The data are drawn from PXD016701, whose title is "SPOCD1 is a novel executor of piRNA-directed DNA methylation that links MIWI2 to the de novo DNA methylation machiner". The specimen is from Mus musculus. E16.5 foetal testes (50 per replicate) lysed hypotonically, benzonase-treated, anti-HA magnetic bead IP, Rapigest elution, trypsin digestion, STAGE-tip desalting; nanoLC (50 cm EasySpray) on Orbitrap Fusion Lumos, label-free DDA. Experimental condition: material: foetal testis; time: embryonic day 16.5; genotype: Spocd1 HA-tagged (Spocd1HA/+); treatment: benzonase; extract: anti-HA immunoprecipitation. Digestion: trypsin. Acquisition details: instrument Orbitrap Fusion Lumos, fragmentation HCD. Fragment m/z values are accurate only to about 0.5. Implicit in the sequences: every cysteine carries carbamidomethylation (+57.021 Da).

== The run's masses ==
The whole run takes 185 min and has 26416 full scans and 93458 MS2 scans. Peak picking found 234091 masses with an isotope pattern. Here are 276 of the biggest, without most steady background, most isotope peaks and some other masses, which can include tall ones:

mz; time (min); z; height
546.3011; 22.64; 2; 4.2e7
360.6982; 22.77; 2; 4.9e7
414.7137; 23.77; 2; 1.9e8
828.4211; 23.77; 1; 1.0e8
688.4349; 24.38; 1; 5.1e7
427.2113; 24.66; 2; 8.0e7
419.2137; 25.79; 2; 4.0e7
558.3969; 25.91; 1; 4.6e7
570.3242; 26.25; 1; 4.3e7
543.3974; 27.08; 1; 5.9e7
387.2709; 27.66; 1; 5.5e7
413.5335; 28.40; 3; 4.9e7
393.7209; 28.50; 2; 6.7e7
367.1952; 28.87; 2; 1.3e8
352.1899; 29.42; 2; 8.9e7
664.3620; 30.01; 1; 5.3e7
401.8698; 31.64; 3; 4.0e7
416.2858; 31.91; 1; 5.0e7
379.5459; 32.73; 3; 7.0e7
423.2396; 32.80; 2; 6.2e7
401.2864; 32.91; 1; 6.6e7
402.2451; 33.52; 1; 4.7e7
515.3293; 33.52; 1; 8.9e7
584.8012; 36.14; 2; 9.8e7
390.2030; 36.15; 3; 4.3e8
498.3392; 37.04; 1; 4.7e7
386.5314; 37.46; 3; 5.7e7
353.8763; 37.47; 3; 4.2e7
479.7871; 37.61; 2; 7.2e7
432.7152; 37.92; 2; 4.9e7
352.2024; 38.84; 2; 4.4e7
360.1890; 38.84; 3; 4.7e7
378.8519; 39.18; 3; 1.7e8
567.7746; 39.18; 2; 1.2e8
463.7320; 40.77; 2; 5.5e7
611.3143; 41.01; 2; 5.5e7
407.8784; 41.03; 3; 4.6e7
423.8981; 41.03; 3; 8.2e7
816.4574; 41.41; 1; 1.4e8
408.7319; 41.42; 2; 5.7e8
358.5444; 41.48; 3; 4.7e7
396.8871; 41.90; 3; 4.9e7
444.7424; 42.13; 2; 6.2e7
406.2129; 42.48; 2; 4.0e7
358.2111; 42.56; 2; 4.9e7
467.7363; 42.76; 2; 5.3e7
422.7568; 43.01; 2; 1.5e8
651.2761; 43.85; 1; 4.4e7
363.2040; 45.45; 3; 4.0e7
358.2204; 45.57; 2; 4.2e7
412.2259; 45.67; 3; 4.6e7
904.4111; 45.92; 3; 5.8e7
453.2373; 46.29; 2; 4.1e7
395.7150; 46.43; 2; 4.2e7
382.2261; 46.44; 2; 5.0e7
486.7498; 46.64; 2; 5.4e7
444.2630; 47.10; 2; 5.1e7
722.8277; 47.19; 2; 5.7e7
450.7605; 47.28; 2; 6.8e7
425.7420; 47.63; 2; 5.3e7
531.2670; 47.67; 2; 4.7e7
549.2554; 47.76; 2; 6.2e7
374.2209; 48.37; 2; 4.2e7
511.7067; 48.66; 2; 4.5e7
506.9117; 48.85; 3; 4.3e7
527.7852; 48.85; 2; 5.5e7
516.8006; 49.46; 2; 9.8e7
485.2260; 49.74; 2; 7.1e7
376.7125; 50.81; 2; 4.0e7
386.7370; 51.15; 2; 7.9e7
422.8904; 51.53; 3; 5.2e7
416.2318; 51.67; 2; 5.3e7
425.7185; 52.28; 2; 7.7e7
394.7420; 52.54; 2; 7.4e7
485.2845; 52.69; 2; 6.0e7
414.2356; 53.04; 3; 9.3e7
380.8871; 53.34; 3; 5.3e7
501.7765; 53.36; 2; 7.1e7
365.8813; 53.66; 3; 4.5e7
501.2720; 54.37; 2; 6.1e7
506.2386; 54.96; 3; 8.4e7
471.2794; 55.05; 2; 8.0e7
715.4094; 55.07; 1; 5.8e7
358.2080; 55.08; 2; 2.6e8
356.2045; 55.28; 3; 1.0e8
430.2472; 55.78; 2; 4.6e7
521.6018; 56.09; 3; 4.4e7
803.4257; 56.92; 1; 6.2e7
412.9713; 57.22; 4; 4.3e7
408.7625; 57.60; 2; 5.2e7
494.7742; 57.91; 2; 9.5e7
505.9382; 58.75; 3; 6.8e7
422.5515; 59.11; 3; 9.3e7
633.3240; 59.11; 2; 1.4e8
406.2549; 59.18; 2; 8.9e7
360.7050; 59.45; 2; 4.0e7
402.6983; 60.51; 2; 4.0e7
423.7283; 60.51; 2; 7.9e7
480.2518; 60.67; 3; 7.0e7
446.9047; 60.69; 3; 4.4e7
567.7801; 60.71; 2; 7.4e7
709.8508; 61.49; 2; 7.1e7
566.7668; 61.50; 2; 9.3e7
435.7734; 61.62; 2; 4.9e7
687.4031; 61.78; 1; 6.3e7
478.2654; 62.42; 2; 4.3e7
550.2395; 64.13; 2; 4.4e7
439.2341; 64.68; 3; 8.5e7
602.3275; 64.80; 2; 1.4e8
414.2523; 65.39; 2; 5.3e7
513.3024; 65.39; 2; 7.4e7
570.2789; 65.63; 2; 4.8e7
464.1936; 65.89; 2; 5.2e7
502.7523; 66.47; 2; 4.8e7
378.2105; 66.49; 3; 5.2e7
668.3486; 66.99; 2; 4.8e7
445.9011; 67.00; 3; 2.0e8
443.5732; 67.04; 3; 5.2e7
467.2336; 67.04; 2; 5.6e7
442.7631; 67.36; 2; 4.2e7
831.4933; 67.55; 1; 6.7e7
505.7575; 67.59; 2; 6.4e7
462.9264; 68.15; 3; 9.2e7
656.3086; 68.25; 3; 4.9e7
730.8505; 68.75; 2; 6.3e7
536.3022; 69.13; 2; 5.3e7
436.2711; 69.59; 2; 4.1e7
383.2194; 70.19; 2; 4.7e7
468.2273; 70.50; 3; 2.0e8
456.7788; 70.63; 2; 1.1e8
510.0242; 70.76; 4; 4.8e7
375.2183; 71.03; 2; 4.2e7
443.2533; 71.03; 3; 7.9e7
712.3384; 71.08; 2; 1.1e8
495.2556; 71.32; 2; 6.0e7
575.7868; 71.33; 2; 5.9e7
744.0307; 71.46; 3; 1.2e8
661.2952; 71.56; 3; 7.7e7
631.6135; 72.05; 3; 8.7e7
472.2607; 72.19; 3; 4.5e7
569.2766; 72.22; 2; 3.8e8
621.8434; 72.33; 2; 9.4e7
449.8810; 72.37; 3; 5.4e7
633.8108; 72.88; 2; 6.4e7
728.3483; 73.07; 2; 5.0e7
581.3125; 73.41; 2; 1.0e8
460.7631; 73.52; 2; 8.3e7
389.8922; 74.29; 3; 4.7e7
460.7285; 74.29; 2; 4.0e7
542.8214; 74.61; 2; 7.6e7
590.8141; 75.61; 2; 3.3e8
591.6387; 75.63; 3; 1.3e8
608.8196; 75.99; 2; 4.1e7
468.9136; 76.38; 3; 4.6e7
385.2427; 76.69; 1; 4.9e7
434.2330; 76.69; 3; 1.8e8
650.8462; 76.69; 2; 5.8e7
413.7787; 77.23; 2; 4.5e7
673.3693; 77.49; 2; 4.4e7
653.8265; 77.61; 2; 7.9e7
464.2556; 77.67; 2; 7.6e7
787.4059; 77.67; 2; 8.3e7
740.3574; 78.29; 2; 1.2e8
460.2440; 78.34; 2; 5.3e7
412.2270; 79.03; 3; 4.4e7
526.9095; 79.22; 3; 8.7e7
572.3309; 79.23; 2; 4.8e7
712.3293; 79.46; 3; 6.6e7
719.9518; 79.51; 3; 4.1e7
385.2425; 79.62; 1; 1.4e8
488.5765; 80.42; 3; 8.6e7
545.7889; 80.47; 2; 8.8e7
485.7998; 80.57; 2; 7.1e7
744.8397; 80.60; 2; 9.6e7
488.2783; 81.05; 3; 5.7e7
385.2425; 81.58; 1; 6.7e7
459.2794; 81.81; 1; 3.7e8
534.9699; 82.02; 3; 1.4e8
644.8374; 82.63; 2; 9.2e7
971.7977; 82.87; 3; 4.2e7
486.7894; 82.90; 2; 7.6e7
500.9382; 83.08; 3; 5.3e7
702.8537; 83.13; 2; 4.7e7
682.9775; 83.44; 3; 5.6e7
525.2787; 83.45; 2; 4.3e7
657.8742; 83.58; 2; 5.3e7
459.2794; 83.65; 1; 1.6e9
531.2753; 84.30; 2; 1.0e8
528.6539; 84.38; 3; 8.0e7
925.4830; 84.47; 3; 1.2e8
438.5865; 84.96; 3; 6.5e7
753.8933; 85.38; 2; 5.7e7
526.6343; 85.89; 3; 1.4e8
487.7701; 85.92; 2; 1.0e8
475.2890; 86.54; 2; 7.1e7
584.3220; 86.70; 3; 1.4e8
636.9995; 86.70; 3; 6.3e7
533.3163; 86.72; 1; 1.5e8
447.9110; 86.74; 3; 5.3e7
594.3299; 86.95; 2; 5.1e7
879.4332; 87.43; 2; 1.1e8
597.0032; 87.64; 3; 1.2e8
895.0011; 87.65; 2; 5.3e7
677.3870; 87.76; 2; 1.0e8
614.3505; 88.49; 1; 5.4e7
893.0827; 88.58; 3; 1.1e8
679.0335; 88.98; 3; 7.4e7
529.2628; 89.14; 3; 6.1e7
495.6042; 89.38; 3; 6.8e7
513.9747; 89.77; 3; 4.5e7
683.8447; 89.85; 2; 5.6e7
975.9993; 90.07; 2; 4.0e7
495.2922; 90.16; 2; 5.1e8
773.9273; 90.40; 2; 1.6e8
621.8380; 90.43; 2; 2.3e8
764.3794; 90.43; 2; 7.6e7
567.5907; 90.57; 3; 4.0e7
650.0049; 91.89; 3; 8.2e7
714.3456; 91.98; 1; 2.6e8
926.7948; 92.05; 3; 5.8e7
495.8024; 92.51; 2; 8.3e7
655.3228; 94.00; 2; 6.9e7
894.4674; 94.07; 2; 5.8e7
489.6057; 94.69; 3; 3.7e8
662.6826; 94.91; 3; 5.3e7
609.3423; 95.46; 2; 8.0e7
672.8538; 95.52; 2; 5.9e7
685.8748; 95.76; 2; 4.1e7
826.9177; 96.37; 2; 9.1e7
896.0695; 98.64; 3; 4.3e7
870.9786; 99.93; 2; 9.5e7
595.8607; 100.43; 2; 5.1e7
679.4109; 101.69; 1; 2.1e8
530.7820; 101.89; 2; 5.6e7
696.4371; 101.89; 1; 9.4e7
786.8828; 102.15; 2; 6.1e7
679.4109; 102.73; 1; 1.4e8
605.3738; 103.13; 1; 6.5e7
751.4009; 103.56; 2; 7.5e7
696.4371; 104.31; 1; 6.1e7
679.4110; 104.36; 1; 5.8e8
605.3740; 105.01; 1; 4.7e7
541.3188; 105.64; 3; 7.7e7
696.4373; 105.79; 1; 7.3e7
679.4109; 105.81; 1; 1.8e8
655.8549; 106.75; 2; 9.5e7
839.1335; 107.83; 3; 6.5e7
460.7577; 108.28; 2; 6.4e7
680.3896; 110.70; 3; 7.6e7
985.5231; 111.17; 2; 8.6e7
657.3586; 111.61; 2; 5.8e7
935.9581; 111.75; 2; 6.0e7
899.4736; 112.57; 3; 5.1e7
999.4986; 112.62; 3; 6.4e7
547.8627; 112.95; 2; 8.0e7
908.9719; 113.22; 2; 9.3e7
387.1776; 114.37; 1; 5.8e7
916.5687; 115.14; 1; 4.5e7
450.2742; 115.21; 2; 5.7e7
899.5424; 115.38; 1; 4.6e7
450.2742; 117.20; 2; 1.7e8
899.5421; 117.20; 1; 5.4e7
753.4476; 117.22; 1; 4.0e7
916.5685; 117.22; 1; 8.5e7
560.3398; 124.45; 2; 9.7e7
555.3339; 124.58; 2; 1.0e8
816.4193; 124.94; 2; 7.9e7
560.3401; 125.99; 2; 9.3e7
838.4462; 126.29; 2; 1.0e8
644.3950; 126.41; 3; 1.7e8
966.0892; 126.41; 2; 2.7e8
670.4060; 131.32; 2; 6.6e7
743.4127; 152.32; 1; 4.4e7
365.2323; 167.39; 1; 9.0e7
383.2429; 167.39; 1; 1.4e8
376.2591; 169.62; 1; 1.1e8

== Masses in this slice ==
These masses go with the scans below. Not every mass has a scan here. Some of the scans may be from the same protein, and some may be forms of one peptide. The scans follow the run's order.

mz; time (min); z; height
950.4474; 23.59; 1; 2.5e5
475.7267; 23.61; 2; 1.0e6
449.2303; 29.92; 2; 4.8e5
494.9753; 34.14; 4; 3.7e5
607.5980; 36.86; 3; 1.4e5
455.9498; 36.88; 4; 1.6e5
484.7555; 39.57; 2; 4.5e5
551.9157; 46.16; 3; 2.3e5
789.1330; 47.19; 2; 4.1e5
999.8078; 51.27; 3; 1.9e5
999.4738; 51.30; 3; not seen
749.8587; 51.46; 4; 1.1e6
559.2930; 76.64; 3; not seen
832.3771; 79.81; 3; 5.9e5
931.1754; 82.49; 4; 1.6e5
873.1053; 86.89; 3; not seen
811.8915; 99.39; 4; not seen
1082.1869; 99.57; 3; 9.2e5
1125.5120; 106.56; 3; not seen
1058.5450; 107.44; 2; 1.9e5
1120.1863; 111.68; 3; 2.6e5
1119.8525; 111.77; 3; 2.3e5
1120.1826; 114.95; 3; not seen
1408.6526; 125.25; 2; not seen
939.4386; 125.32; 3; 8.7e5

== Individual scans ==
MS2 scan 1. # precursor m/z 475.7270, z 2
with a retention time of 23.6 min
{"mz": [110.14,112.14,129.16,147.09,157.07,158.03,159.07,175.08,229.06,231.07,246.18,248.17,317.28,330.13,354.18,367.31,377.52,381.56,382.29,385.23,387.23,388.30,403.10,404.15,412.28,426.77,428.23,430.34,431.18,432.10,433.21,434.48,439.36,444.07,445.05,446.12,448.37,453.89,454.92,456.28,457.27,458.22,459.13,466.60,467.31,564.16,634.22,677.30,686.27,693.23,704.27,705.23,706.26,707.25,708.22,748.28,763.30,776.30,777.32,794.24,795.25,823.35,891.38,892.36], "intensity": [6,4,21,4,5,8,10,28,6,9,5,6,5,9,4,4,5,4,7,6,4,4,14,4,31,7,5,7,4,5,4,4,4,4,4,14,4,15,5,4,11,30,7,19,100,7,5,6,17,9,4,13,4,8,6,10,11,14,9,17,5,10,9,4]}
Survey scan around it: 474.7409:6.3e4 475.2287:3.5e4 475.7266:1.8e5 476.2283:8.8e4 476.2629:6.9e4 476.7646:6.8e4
ID: RTECSAAR, probability 99%
Assigned peaks: {"y1+": 175.08, "y2+": 246.18, "y3+": 317.28, "y5+": 564.16, "y6+": 693.23, "y7+": 794.24, "b5+": 634.22, "b6+": 705.23, "b7+": 776.30, "y1-H2O+": 157.07, "y1-NH3+": 158.03, "y2-NH3+": 229.06, "a1+": 129.16, "a7+": 748.28, "precursor-H2O++": 466.60, "b6+ isotope": 706.26, "b7+ isotope": 777.32, "y7+ isotope": 795.25}

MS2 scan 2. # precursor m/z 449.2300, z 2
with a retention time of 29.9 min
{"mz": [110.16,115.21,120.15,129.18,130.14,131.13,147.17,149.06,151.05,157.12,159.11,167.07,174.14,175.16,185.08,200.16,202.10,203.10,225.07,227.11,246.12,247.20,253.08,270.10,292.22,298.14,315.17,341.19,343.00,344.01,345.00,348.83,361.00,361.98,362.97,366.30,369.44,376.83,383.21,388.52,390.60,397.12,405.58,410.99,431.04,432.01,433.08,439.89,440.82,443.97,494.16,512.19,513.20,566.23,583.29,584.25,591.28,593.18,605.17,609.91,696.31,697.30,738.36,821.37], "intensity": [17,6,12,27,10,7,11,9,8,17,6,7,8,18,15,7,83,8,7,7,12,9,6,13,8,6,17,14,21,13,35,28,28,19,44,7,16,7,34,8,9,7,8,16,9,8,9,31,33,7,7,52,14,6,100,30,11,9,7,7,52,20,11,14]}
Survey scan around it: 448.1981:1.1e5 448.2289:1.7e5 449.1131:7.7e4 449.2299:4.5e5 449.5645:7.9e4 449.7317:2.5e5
ID: SNLAEHAR, probability 99%
Assigned peaks: {"y1+": 175.16, "y2+": 246.12, "y3+": 383.21, "y4+": 512.19, "y5+": 583.29, "y5++": 292.22, "y6+": 696.31, "y6++": 348.83, "b2+": 202.10, "b3+": 315.17, "y1-H2O+": 157.12, "y3-NH3+": 366.30, "y4-H2O+": 494.16, "y5-NH3+": 566.23, "b2-NH3+": 185.08, "b3-NH3+": 298.14, "a2+": 174.14, "precursor-H2O++": 439.89, "immonium H": 110.16, "y4+ isotope": 513.20, "y5+ isotope": 584.25, "y6+ isotope": 697.30}

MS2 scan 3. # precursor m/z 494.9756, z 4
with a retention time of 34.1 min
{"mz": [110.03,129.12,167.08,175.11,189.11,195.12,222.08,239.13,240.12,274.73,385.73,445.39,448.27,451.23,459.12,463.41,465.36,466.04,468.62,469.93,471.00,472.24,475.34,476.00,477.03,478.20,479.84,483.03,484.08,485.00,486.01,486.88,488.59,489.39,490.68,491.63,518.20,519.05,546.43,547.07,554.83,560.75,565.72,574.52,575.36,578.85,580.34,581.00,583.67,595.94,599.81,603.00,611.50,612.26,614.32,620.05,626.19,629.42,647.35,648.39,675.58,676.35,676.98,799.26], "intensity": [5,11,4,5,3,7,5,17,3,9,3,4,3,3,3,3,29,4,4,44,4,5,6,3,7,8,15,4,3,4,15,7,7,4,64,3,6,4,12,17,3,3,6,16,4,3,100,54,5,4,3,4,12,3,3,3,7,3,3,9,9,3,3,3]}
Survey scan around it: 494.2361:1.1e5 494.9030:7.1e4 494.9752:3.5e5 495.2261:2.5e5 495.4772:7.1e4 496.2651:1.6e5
ID: THTGERPYPCTECGRR, probability 99%
Assigned peaks: {"y1+": 175.11, "y4++": 274.73, "y7++": 469.93, "y10++": 648.39, "y14+++": 580.34, "b2+": 239.13, "precursor-H2O++++": 490.68, "immonium H": 110.03}

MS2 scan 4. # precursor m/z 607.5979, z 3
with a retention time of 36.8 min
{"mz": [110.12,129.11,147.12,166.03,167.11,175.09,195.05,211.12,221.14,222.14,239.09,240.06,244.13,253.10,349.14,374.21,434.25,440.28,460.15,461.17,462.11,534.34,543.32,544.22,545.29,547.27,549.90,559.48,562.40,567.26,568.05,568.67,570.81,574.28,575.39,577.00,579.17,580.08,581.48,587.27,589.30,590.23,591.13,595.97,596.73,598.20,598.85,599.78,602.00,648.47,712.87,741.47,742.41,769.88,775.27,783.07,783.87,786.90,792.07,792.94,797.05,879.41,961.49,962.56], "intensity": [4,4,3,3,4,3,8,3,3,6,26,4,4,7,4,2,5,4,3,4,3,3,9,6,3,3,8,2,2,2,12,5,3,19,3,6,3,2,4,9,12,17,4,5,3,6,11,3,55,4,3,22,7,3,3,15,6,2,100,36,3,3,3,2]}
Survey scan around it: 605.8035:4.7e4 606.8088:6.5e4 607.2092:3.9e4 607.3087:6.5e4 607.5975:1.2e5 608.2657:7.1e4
ID: THTGERPYPCTECGR, probability 99%
Assigned peaks: {"y1+": 175.09, "y7+": 879.41, "y7++": 440.28, "y10++": 648.47, "y11++": 712.87, "y12++": 741.47, "y13++": 792.07, "y14+++": 574.28, "b2+": 239.09, "b14+++": 549.90, "y3-H2O+": 374.21, "y13-H2O++": 783.07, "y14-H2O+++": 568.05, "b2-H2O+": 221.14, "a2+": 211.12, "precursor-H2O+++": 602.00, "immonium H": 110.12}

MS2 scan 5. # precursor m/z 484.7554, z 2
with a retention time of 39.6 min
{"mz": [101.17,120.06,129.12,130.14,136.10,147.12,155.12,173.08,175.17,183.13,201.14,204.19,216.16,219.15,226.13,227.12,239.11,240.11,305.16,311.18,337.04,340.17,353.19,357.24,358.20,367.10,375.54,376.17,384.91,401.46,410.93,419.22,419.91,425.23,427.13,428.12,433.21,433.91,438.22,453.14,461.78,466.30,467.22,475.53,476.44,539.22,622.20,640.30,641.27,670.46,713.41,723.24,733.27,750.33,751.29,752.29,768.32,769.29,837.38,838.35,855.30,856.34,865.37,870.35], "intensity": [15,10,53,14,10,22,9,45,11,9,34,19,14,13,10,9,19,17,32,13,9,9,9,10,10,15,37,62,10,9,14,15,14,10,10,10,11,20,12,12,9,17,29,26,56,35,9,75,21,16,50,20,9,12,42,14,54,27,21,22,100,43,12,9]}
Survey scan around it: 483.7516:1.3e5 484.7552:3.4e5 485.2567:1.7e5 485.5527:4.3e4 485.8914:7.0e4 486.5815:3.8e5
ID: LSQTYATGK, probability 99%
Assigned peaks: {"y1+": 147.12, "y2+": 204.19, "y3+": 305.16, "y4+": 376.17, "y5+": 539.22, "y6+": 640.30, "y7+": 768.32, "y7++": 384.91, "y8+": 855.30, "b2+": 201.14, "y1-H2O+": 129.12, "y4-H2O+": 358.20, "y7-H2O+": 750.33, "y8-H2O+": 837.38, "y8-NH3+": 838.35, "b2-H2O+": 183.13, "b3-H2O+": 311.18, "a2+": 173.08, "immonium Y": 136.10, "y6+ isotope": 641.27, "y7+ isotope": 769.29, "y8+ isotope": 856.34}

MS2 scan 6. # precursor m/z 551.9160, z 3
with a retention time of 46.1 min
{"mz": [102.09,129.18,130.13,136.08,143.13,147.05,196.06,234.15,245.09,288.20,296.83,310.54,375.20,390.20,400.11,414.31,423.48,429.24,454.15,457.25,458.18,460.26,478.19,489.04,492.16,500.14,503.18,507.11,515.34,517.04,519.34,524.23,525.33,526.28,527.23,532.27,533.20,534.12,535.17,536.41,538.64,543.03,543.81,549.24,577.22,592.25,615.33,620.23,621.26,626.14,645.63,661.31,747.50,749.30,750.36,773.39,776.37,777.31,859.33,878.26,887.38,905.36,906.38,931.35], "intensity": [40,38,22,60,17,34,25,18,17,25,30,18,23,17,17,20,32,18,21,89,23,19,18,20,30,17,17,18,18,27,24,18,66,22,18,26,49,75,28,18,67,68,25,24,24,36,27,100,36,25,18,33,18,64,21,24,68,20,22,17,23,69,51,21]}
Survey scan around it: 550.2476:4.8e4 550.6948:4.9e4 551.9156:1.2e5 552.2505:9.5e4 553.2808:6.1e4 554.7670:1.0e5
ID: DRANYEEDENGTIK, probability 99%
Assigned peaks: {"y1+": 147.05, "y5+": 532.27, "y6+": 661.31, "y7+": 776.37, "y8+": 905.36, "b4+": 457.25, "b5+": 620.23, "b5++": 310.54, "b6+": 749.30, "b6++": 375.20, "b7+": 878.26, "y8-H2O+": 887.38, "immonium Y": 136.08, "b4+ isotope": 458.18, "b5+ isotope": 621.26, "b6+ isotope": 750.36, "y7+ isotope": 777.31, "y8+ isotope": 906.38}

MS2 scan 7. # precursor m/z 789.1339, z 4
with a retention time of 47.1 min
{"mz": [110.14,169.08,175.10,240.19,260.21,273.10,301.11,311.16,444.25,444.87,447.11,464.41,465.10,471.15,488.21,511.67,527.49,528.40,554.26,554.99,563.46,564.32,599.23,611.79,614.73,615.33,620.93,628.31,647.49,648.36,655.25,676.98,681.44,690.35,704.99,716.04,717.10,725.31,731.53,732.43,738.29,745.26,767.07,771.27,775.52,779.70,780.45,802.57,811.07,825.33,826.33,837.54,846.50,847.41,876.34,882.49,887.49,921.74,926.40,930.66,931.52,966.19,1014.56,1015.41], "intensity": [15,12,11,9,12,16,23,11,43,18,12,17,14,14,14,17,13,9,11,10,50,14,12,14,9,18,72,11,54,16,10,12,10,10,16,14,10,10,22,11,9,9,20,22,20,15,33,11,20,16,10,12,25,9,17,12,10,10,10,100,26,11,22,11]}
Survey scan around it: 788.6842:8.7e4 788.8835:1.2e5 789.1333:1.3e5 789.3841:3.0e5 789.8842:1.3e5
ID: HYGIKPETGAAPAPAAASTSSSSSTSSSSSSKR picked at isotope +1, probability 99%
Assigned peaks: {"y1+": 175.10, "y7+": 738.29, "y14++": 681.44, "y16++": 775.52, "y17++": 811.07, "y20++": 930.66, "y20+++": 620.93, "y21++": 966.19, "y22++": 1014.56, "b2+": 301.11, "b4+": 471.15, "b5+": 599.23, "b11++": 563.46, "b12++": 611.79, "b13++": 647.49, "b15++": 731.53, "b16++": 767.07, "b17++": 802.57, "a2+": 273.10, "y8+ or b7+": 825.33, "y9+ or b8+": 926.40}

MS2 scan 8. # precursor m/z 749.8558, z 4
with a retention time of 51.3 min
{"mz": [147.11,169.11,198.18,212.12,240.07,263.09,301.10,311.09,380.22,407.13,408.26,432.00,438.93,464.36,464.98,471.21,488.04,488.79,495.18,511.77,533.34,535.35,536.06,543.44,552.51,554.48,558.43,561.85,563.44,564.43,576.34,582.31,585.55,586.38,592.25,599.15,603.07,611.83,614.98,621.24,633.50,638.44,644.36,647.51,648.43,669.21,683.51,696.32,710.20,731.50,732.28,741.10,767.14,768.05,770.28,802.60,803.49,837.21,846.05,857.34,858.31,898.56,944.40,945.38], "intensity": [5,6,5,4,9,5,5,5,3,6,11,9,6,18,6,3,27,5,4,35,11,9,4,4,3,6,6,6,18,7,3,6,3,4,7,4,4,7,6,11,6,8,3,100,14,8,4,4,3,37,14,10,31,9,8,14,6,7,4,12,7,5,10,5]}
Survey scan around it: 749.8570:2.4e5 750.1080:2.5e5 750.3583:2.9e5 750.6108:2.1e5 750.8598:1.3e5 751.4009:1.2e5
ID: HYGIKPETGAAPAPAAASTSSSSSTSSSSSSK, probability 99%
Assigned peaks: {"y1+": 147.11, "y4+": 408.26, "y5+": 495.18, "y7+": 669.21, "y8+": 770.28, "y9+": 857.34, "y10+": 944.40, "b2+": 301.10, "b4+": 471.21, "b6+": 696.32, "b11++": 563.44, "b12++": 611.83, "b13++": 647.51, "b15++": 731.50, "b16++": 767.14, "b16+++": 511.77, "b17++": 802.60, "b17+++": 535.35, "b18++": 846.05, "y9+ isotope": 858.31, "y10+ isotope": 945.38}

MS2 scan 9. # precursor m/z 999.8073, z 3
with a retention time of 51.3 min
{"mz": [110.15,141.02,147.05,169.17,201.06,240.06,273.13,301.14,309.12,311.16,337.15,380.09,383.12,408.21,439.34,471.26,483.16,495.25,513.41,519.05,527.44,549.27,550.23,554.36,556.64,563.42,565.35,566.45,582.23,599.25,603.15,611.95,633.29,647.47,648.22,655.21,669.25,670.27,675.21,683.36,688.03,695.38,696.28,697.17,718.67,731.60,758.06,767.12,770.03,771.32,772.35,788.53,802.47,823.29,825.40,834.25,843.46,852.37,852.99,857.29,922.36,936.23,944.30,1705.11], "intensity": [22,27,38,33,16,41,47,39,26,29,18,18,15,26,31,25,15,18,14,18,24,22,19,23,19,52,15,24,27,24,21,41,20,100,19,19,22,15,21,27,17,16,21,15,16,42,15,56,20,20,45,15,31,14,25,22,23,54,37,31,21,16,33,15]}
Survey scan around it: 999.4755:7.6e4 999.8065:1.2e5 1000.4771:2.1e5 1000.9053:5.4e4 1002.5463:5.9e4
ID: HYGIKPETGAAPAPAAASTSSSSSTSSSSSSK picked at isotope +1, probability 99%
Assigned peaks: {"y1+": 147.05, "y4+": 408.21, "y5+": 495.25, "y6+": 582.23, "y7+": 669.25, "y9+": 857.29, "y10+": 944.30, "y19++": 852.37, "y21++": 936.23, "b2+": 301.14, "b4+": 471.26, "b5+": 599.25, "b7+": 825.40, "b11++": 563.42, "b12++": 611.95, "b13++": 647.47, "b15++": 731.60, "b16++": 767.12, "b17++": 802.47, "y19-H2O++": 843.46, "b16-H2O++": 758.06, "a2+": 273.13, "b6+ or b14++": 696.28}

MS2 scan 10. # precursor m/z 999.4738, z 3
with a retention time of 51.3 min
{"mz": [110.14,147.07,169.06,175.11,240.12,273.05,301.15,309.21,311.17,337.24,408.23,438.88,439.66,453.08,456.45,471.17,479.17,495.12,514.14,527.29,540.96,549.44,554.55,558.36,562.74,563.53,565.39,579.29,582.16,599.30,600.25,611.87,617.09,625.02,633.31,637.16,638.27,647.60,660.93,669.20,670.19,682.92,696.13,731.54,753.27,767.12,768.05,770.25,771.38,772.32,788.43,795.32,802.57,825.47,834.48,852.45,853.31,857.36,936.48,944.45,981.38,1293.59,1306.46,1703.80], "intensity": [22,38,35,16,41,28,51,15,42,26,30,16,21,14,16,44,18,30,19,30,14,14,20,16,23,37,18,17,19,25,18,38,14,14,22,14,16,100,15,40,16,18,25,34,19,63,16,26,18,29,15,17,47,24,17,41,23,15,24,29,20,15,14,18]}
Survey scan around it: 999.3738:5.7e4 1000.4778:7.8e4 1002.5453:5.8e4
Same neutral mass as scan 8, at another charge and at about the same time. Shared peaks include scan 8's b17++, y1+, y4+, y5+, y7+, y8+, y9+ and y10+.
ID: HYGIKPETGAAPAPAAASTSSSSSTSSSSSSK, probability 99%
Assigned peaks: {"y1+": 147.07, "y4+": 408.23, "y5+": 495.12, "y6+": 582.16, "y7+": 669.20, "y8+": 770.25, "y9+": 857.36, "y10+": 944.45, "y14+": 1306.46, "y19+": 1703.80, "y19++": 852.45, "y21++": 936.48, "b2+": 301.15, "b4+": 471.17, "b5+": 599.30, "b7+": 825.47, "b11++": 563.53, "b12++": 611.87, "b13+": 1293.59, "b13++": 647.60, "b15++": 731.54, "b16++": 767.12, "b17++": 802.57, "y8-NH3+": 753.27, "b4-H2O+": 453.08, "a2+": 273.05, "b14++ or b6+": 696.13, "immonium H": 110.14, "y7+ isotope": 670.19}

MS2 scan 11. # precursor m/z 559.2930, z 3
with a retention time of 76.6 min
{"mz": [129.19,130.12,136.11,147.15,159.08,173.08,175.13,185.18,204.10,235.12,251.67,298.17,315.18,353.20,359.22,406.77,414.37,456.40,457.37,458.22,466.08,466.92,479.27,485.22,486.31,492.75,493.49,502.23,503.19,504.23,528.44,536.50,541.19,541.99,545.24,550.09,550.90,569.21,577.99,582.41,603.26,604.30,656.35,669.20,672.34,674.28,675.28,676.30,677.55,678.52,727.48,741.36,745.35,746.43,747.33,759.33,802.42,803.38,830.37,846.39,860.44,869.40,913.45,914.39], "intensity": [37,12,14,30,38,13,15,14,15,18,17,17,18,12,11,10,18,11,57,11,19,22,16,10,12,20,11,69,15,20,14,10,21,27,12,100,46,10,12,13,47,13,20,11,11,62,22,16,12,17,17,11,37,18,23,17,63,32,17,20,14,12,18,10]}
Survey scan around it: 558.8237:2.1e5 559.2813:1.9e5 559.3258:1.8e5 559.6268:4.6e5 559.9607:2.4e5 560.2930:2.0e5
ID: DFKLPASATAATPTER, probability 99%
Assigned peaks: {"y1+": 175.13, "y4+": 502.23, "y4++": 251.67, "y5+": 603.26, "y6+": 674.28, "y7+": 745.35, "y8+": 846.39, "b4+": 504.23, "b6+": 672.34, "b7+": 759.33, "b8+": 830.37, "y4-NH3+": 485.22, "b7-H2O+": 741.36, "b9-H2O+": 913.45, "b9-H2O++": 457.37, "b10-H2O++": 492.75, "a2+": 235.12, "y4+ isotope": 503.19, "y5+ isotope": 604.30, "y6+ isotope": 675.28, "y7+ isotope": 746.43, "b9-H2O+ isotope": 914.39}

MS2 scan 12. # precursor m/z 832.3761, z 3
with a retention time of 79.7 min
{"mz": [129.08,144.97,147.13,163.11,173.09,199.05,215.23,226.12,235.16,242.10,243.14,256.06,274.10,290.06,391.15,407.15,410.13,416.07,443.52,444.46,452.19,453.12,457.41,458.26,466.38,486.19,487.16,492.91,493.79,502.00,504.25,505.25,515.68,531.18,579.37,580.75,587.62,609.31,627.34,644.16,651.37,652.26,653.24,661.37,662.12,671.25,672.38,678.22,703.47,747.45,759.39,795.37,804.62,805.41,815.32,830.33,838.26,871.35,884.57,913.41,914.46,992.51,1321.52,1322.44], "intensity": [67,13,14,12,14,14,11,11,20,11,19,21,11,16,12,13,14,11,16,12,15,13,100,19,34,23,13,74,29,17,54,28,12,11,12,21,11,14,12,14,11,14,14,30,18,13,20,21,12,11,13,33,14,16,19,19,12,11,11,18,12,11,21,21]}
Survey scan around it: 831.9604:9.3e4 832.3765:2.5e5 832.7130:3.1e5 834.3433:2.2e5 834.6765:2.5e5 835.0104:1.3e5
Relative to scan 11, the neutral mass is about 819.25 Da heavier. Recurring here: scan 11's b4+, b6+, b7+ and b8+. Moved by the same mass, divided by the ion's charge: that scan's y4+ to 1321.52 (y11+ here), y4++ to 661.37 (y11++ here).
ID: DFKLPASATAATPTERCPECEGS, probability 99%
Assigned peaks: {"y2+": 163.11, "y4+": 452.19, "y6+": 678.22, "y7+": 838.26, "y11+": 1321.52, "y11++": 661.37, "y13++": 747.45, "b3+": 391.15, "b4+": 504.25, "b6+": 672.38, "b7+": 759.39, "b8+": 830.33, "b9++": 466.38, "b10++": 502.00, "y3-H2O+": 274.10, "y11-H2O++": 652.26, "b4-H2O+": 486.19, "b9-H2O+": 913.41, "b9-H2O++": 457.41, "b10-H2O++": 492.91, "b13-H2O++": 627.34, "a2+": 235.16, "y11+ isotope": 1322.44}

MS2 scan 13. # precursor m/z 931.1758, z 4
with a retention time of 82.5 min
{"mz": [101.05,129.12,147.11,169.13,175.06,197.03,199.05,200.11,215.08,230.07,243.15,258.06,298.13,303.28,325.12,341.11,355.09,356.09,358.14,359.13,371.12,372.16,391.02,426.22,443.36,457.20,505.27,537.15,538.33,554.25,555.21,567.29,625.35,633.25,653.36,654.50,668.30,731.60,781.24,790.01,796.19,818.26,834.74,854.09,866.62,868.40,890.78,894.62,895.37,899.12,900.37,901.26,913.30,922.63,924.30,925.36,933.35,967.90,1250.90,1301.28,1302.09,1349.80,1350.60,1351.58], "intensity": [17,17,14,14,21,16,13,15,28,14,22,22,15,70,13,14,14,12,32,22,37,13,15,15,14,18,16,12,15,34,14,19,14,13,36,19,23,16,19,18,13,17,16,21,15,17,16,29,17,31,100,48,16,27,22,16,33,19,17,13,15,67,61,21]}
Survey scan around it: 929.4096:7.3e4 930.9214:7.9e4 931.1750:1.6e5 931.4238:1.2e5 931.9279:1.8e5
ID: IEQPVTQQVPTCSFTANIKEESNCCMYSDKR picked at isotope +1, probability 95%
Assigned peaks: {"y1+": 175.06, "y2+": 303.28, "y4+": 505.27, "y12++": 790.01, "y13++": 854.09, "y15++": 967.90, "y20++": 1250.90, "y21++": 1301.28, "y22++": 1349.80, "y22+++": 900.37, "y23+++": 933.35, "b2+": 243.15, "b3+": 371.12, "b5+": 567.29, "b8+": 924.30, "b16++": 894.62, "b23++": 1302.09, "a2+": 215.08, "y5+ or b6+": 668.30, "b3+ isotope": 372.16, "b8+ isotope": 925.36}

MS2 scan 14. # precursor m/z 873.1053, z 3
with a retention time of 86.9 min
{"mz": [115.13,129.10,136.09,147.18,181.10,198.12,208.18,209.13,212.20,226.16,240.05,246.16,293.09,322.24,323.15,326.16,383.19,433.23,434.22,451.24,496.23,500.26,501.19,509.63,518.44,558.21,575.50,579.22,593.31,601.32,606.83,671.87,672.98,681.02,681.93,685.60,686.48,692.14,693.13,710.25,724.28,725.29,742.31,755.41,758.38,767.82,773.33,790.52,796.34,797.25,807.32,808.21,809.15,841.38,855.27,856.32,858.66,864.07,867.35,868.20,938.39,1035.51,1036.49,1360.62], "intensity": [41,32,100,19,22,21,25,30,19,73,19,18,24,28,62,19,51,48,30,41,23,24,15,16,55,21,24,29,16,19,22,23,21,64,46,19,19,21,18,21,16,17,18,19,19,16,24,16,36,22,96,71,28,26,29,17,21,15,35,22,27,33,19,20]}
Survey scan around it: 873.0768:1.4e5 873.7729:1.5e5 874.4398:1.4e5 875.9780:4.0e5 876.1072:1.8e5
ID: QPPQPPQQQLDPNNPAANWIHAR, probability 99%
Assigned peaks: {"y2+": 246.16, "y3+": 383.19, "y4+": 496.23, "y6+": 796.34, "y8+": 938.39, "y9+": 1035.51, "y9++": 518.44, "y10++": 575.50, "y12+": 1360.62, "y12++": 681.02, "b2+": 226.16, "b3+": 323.15, "b4+": 451.24, "b7+": 773.33, "b2-H2O+": 208.18, "b2-NH3+": 209.13, "b4-H2O+": 433.23, "b7-H2O+": 755.41, "a2+": 198.12, "y6+ isotope": 797.25, "y9+ isotope": 1036.49}

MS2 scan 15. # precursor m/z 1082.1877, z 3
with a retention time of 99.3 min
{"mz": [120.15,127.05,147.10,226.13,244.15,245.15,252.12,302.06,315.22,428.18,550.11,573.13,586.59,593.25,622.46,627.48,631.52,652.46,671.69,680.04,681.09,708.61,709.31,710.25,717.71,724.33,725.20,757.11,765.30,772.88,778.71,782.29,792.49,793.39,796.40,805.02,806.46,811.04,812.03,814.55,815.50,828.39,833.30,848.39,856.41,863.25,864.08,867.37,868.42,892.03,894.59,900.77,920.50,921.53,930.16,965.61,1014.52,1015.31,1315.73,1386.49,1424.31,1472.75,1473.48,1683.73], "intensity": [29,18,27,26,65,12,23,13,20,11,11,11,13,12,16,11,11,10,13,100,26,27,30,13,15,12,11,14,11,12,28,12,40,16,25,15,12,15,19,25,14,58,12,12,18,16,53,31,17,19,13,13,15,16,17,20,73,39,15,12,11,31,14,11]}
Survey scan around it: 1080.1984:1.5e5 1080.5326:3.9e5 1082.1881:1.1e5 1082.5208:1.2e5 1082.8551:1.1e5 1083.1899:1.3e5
ID: FGPPGPGTQGRPAGVADGPAAATAEFASCSFAPK, probability 90%
Assigned peaks: {"y1+": 147.10, "y2+": 244.15, "y3+": 315.22, "y6+": 709.31, "y7+": 796.40, "y8+": 867.37, "y9+": 1014.52, "y12+": 1315.73, "b3+": 302.06, "b16++": 724.33, "b17++": 782.29, "b20++": 894.59, "b21++": 930.16, "b22++": 965.61, "y2-H2O+": 226.13, "b15-H2O++": 680.04, "b17-H2O++": 772.88, "a5+": 428.18, "y13+ or y29-H2O++": 1386.49, "immonium F": 120.15, "y6+ isotope": 710.25}

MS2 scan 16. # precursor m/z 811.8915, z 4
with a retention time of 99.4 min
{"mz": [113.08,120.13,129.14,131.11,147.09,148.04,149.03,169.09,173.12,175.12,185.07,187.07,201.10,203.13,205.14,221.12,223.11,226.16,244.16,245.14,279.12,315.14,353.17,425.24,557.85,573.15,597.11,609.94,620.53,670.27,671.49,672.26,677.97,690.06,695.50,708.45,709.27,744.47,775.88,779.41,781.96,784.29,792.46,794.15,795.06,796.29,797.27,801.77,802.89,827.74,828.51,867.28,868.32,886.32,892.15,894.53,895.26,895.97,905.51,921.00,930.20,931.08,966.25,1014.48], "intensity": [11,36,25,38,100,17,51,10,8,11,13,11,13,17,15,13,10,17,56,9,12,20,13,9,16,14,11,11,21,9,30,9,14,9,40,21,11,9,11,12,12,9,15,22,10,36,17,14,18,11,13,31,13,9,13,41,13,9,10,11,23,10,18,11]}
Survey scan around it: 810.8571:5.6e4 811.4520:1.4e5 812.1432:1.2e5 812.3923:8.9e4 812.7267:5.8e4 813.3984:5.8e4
The same neutral mass as scan 15, at another charge and at about the same time. The peaks in common include scan 15's b21++, y1+, y2+, y3+, y6+, y7+, y8+ and y9+.
ID: FGPPGPGTQGRPAGVADGPAAATAEFASCSFAPK, probability 90%
Assigned peaks: {"y1+": 147.09, "y2+": 244.16, "y3+": 315.14, "y6+": 709.27, "y7+": 796.29, "y8+": 867.28, "y9+": 1014.48, "b2+": 205.14, "b17++": 781.96, "b20++": 894.53, "b21++": 930.20, "y2-H2O+": 226.16, "b2-H2O+": 187.07, "b21-H2O++": 921.00, "immonium F": 120.13, "y7+ isotope": 797.27, "y8+ isotope": 868.32}

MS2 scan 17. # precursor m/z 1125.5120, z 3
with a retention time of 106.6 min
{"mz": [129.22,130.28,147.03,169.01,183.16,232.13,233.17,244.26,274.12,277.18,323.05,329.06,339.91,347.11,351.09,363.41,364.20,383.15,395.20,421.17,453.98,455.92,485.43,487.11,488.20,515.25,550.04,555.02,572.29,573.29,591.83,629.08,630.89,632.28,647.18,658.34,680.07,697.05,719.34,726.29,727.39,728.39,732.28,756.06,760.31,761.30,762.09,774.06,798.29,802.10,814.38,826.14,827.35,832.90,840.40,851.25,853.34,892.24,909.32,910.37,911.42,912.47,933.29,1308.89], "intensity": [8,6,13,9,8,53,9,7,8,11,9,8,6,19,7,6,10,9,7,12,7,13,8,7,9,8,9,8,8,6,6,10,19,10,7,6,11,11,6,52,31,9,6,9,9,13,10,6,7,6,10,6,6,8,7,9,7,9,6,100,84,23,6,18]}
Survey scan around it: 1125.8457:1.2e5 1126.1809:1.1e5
ID: SWM(+15.99)EPLPGFPGGAGGGGGSGGGGGGGPGPVPSPGGPAN(+0.98)GR, probability 90%
Assigned peaks: {"y2+": 232.13, "y3+": 347.11, "y5+": 515.25, "y6+": 572.29, "y8+": 726.29, "y10+": 910.37, "y10++": 455.92, "y14++": 630.89, "y20++": 802.10, "b2+": 274.12, "b3+": 421.17, "b4+": 550.04, "b5+": 647.18, "b6+": 760.31, "y3-H2O+": 329.06, "a6+": 732.28, "y8+ isotope": 727.39}

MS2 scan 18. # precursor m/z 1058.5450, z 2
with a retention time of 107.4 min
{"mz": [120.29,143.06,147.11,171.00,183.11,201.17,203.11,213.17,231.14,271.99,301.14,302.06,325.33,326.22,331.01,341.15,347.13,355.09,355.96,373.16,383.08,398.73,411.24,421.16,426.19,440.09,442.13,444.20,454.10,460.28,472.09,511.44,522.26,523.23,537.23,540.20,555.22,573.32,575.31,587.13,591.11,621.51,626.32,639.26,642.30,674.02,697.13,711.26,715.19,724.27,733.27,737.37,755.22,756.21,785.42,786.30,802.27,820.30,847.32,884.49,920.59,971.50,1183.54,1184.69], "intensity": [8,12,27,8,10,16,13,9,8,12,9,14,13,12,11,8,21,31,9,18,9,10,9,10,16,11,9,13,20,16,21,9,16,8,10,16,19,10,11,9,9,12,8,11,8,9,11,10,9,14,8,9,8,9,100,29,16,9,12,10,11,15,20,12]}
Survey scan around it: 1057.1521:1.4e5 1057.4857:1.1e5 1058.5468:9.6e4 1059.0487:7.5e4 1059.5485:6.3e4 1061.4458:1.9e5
ID: AAETVTCSIPDSVPIDITVK, probability 99%
Assigned peaks: {"y1+": 147.11, "y3+": 347.13, "y4+": 460.28, "y5+": 575.31, "y7+": 785.42, "y8+": 884.49, "y9+": 971.50, "y11+": 1183.54, "b2+": 143.06, "b3+": 271.99, "b4+": 373.16, "b5+": 472.09, "b6+": 573.32, "b7+": 733.27, "b8+": 820.30, "b4-H2O+": 355.09, "b5-H2O+": 454.10, "b6-H2O+": 555.22, "b7-H2O+": 715.19, "b8-H2O+": 802.27, "a5+": 444.20, "b4-H2O+ isotope": 355.96, "y7+ isotope": 786.30, "y11+ isotope": 1184.69}

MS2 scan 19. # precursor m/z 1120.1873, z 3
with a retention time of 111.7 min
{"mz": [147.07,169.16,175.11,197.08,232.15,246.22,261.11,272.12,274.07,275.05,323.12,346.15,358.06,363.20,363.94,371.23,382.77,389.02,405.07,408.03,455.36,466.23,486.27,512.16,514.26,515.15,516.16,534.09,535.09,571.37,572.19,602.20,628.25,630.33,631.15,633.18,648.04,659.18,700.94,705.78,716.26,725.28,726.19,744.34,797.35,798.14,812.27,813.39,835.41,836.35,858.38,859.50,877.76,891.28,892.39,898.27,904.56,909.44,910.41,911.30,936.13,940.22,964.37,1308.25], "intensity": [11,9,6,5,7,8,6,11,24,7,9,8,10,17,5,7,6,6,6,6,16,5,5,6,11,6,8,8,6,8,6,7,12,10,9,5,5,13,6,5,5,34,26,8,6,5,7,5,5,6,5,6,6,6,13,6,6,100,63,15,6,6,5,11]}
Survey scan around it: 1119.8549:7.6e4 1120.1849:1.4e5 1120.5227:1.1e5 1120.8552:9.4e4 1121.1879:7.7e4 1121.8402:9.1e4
ID: SWMEPLPGFPGGAGGGGGSGGGGGGGPGPVPSPGGPANGR picked at isotope +1, probability 90%
Assigned peaks: {"y1+": 175.11, "y2+": 232.15, "y3+": 346.15, "y5+": 514.26, "y6+": 571.37, "y7+": 628.25, "y8+": 725.28, "y8++": 363.20, "y9+": 812.27, "y10+": 909.44, "y10++": 455.36, "y14++": 630.33, "b2+": 274.07, "b3+": 405.07, "b4+": 534.09, "b6+": 744.34, "b23++": 964.37, "y10-NH3+": 892.39, "b4-H2O+": 516.16, "a2+": 246.22, "y10+ isotope": 910.41}

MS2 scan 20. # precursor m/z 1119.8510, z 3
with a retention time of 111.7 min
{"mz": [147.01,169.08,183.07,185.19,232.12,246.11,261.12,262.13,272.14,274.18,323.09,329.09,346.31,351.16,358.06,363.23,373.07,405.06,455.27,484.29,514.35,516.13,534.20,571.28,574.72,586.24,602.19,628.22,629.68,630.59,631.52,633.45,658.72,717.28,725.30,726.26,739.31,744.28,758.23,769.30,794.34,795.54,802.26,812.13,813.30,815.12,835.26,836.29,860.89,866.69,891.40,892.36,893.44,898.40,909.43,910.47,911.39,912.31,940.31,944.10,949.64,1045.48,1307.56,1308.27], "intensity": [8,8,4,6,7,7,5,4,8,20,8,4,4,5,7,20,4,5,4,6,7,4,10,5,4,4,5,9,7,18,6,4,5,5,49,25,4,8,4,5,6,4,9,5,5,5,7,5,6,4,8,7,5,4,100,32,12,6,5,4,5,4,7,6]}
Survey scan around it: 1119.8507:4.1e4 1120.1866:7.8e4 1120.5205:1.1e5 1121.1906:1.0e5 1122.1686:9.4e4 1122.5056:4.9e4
Relative to scan 17, the neutral mass is about 16.98 Da lighter. Recurring here: that scan's b2+, y2+ and y14++.
ID: SWMEPLPGFPGGAGGGGGSGGGGGGGPGPVPSPGGPANGR, probability 90%
Assigned peaks: {"y2+": 232.12, "y3+": 346.31, "y5+": 514.35, "y6+": 571.28, "y7+": 628.22, "y8+": 725.30, "y8++": 363.23, "y10+": 909.43, "y10++": 455.27, "y14++": 630.59, "y34++": 1307.56, "b2+": 274.18, "b3+": 405.06, "b4+": 534.20, "b6+": 744.28, "b8+": 898.40, "b9+": 1045.48, "y3-NH3+": 329.09, "y9-H2O+": 794.34, "y10-H2O+": 891.40, "b4-H2O+": 516.13, "a2+": 246.11, "y8+ isotope": 726.26, "y10+ isotope": 910.47}

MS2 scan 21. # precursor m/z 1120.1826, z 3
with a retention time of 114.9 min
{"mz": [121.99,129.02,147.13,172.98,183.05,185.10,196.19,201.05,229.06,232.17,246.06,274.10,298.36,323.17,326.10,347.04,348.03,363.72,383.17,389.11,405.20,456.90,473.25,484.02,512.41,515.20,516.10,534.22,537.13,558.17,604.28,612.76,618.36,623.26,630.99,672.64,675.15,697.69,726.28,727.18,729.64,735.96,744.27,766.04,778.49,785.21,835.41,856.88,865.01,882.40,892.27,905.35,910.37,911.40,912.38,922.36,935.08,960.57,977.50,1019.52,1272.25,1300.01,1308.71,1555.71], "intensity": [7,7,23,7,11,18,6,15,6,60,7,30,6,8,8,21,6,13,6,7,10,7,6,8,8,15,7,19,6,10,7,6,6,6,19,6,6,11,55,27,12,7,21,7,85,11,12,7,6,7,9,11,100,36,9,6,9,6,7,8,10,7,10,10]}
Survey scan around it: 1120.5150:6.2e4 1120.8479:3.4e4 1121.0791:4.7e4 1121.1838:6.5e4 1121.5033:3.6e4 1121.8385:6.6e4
Relative to scan 20, this peptide measures about 0.99 Da heavier. Recurring here: that scan's b2+, b3+, b4+, b6+, y2+ and y8++.
ID: SWMEPLPGFPGGAGGGGGSGGGGGGGPGPVPSPGGPAN(+0.98)GR, probability 90%
Assigned peaks: {"y2+": 232.17, "y3+": 347.04, "y5+": 515.20, "y8+": 726.28, "y8++": 363.72, "y10+": 910.37, "b2+": 274.10, "b3+": 405.20, "b4+": 534.22, "b6+": 744.27, "b17+": 1555.71, "b17++": 778.49, "y10-H2O+": 892.27, "y22-H2O++": 865.01, "a2+": 246.06, "y14++ or b5+": 630.99, "y8+ isotope": 727.18, "y10+ isotope": 911.40}

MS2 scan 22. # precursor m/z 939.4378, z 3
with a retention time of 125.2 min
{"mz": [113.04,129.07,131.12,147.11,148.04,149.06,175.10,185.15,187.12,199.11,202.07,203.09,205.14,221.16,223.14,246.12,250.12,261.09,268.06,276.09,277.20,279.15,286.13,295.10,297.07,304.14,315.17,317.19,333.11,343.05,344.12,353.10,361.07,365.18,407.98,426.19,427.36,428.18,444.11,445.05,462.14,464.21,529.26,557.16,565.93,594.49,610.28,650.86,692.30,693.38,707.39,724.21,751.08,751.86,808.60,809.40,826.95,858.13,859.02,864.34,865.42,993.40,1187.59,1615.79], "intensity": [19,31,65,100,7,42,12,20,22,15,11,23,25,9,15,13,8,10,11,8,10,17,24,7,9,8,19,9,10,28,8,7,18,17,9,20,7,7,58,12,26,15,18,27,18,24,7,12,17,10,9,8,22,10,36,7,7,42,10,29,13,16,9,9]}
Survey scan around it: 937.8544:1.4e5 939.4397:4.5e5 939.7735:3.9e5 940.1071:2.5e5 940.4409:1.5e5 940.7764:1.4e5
ID: (+42.01)-SSSGTLSNYYVDSLIGHEGDEVFAAR, probability 99%
Assigned peaks: {"y1+": 175.10, "y2+": 246.12, "y3+": 317.19, "y4+": 464.21, "y6+": 692.30, "y8+": 864.34, "y9+": 993.40, "y10++": 565.93, "y11+": 1187.59, "y11++": 594.49, "y12++": 650.86, "y13++": 707.39, "y14++": 751.08, "y15+": 1615.79, "y15++": 808.60, "y16++": 858.13, "b3+": 304.14, "b4+": 361.07, "b5+": 462.14, "b2-H2O+": 199.11, "b3-H2O+": 286.13, "b4-H2O+": 343.05, "b5-H2O+": 444.11, "b6-H2O+": 557.16, "a3+": 276.09, "a4+": 333.11, "b5-H2O+ isotope": 445.05, "y8+ isotope": 865.42}

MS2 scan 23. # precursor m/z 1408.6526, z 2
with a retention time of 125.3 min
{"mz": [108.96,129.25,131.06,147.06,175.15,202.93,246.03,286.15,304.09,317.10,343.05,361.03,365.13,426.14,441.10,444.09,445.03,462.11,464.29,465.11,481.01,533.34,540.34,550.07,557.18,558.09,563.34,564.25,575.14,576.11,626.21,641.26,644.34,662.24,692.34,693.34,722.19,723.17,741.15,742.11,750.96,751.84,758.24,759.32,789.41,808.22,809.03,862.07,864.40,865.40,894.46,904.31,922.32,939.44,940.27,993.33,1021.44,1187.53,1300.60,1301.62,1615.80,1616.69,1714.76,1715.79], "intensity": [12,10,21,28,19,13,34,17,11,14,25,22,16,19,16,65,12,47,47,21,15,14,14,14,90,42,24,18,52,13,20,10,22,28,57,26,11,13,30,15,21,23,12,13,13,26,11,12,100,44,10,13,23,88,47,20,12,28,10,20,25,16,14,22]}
The same neutral mass as scan 22, in a different charge state and at about the same time. Shared peaks include scan 22's y3+, y4+, y6+, y8+, y9+, y11+, y14++ and y15+.
ID: (+42.01)-SSSGTLSNYYVDSLIGHEGDEVFAAR, probability 99%
Assigned peaks: {"y1+": 175.15, "y2+": 246.03, "y3+": 317.10, "y4+": 464.29, "y5+": 563.34, "y6+": 692.34, "y8+": 864.40, "y9+": 993.33, "y11+": 1187.53, "y12+": 1300.60, "y14++": 750.96, "y15+": 1615.80, "y16+": 1714.76, "b3+": 304.09, "b4+": 361.03, "b5+": 462.11, "b6+": 575.14, "b7+": 662.24, "b9+": 939.44, "y7-H2O+": 789.41, "b3-H2O+": 286.15, "b4-H2O+": 343.05, "b5-H2O+": 444.09, "b6-H2O+": 557.18, "b7-H2O+": 644.34, "b8-H2O+": 758.24, "b8-NH3+": 759.32, "b9-NH3+": 922.32, "b5-H2O+ isotope": 445.03, "b6-H2O+ isotope": 558.09, "b6+ isotope": 576.11, "y6+ isotope": 693.34, "y8+ isotope": 865.40, "b9+ isotope": 940.27, "y15+ isotope": 1616.69}

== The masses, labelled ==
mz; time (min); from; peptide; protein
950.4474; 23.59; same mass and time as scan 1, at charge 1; RTECSAAR; Hoxd9
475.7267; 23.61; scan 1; RTECSAAR; Hoxd9
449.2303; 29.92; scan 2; SNLAEHAR; Znf771
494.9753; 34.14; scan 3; THTGERPYPCTECGRR; Znf771
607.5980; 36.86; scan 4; THTGERPYPCTECGR; Znf771
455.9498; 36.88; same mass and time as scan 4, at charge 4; THTGERPYPCTECGR; Znf771
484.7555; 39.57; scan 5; LSQTYATGK; Hoxd10
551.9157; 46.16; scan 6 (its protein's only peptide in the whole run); DRANYEEDENGTIK; Mphosph6 (rests on one peptide)
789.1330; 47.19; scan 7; HYGIKPETGAAPAPAAASTSSSSSTSSSSSSKR picked at isotope +1; Hoxd9
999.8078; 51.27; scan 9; HYGIKPETGAAPAPAAASTSSSSSTSSSSSSK picked at isotope +1; Hoxd9
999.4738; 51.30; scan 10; HYGIKPETGAAPAPAAASTSSSSSTSSSSSSK; Hoxd9
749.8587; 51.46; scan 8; HYGIKPETGAAPAPAAASTSSSSSTSSSSSSK; Hoxd9
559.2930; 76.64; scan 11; DFKLPASATAATPTER; Znf771
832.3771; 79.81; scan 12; DFKLPASATAATPTERCPECEGS; Znf771
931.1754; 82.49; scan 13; IEQPVTQQVPTCSFTANIKEESNCCMYSDKR picked at isotope +1; Hoxd10
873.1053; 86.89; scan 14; QPPQPPQQQLDPNNPAANWIHAR; Hoxd9
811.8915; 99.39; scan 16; FGPPGPGTQGRPAGVADGPAAATAEFASCSFAPK; Hoxd9
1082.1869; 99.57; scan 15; FGPPGPGTQGRPAGVADGPAAATAEFASCSFAPK; Hoxd9
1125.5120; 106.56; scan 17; SWM(+15.99)EPLPGFPGGAGGGGGSGGGGGGGPGPVPSPGGPAN(+0.98)GR; Hoxd9
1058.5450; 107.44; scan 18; AAETVTCSIPDSVPIDITVK; Gtf3c3
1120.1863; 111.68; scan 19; SWMEPLPGFPGGAGGGGGSGGGGGGGPGPVPSPGGPANGR picked at isotope +1; Hoxd9
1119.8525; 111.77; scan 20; SWMEPLPGFPGGAGGGGGSGGGGGGGPGPVPSPGGPANGR; Hoxd9
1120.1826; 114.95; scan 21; SWMEPLPGFPGGAGGGGGSGGGGGGGPGPVPSPGGPAN(+0.98)GR; Hoxd9
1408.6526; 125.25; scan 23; (+42.01)-SSSGTLSNYYVDSLIGHEGDEVFAAR; Hoxd9
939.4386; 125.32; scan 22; (+42.01)-SSSGTLSNYYVDSLIGHEGDEVFAAR; Hoxd9

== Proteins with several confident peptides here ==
- Scans 1, 7, 8, 9, 10, 14, 15, 16, 17, 19, 20, 21, 22 and 23: 7 peptides of Homeobox protein Hox-D9 (Hoxd9, P28357). These scans cover residues 2-61, 106-185 and 248-270 of its 339 residues.
- Scans 2, 3, 4, 11 and 12: 5 peptides of Zinc finger protein 771 (Znf771, Q8BJ90). These scans cover residues 244-267 and 295-317 of its 317 residues.
- Scans 5 and 13: 2 peptides of Homeobox protein Hox-D10 (Hoxd10, P28359). These scans cover residues 90-120 and 154-162 of its 340 residues.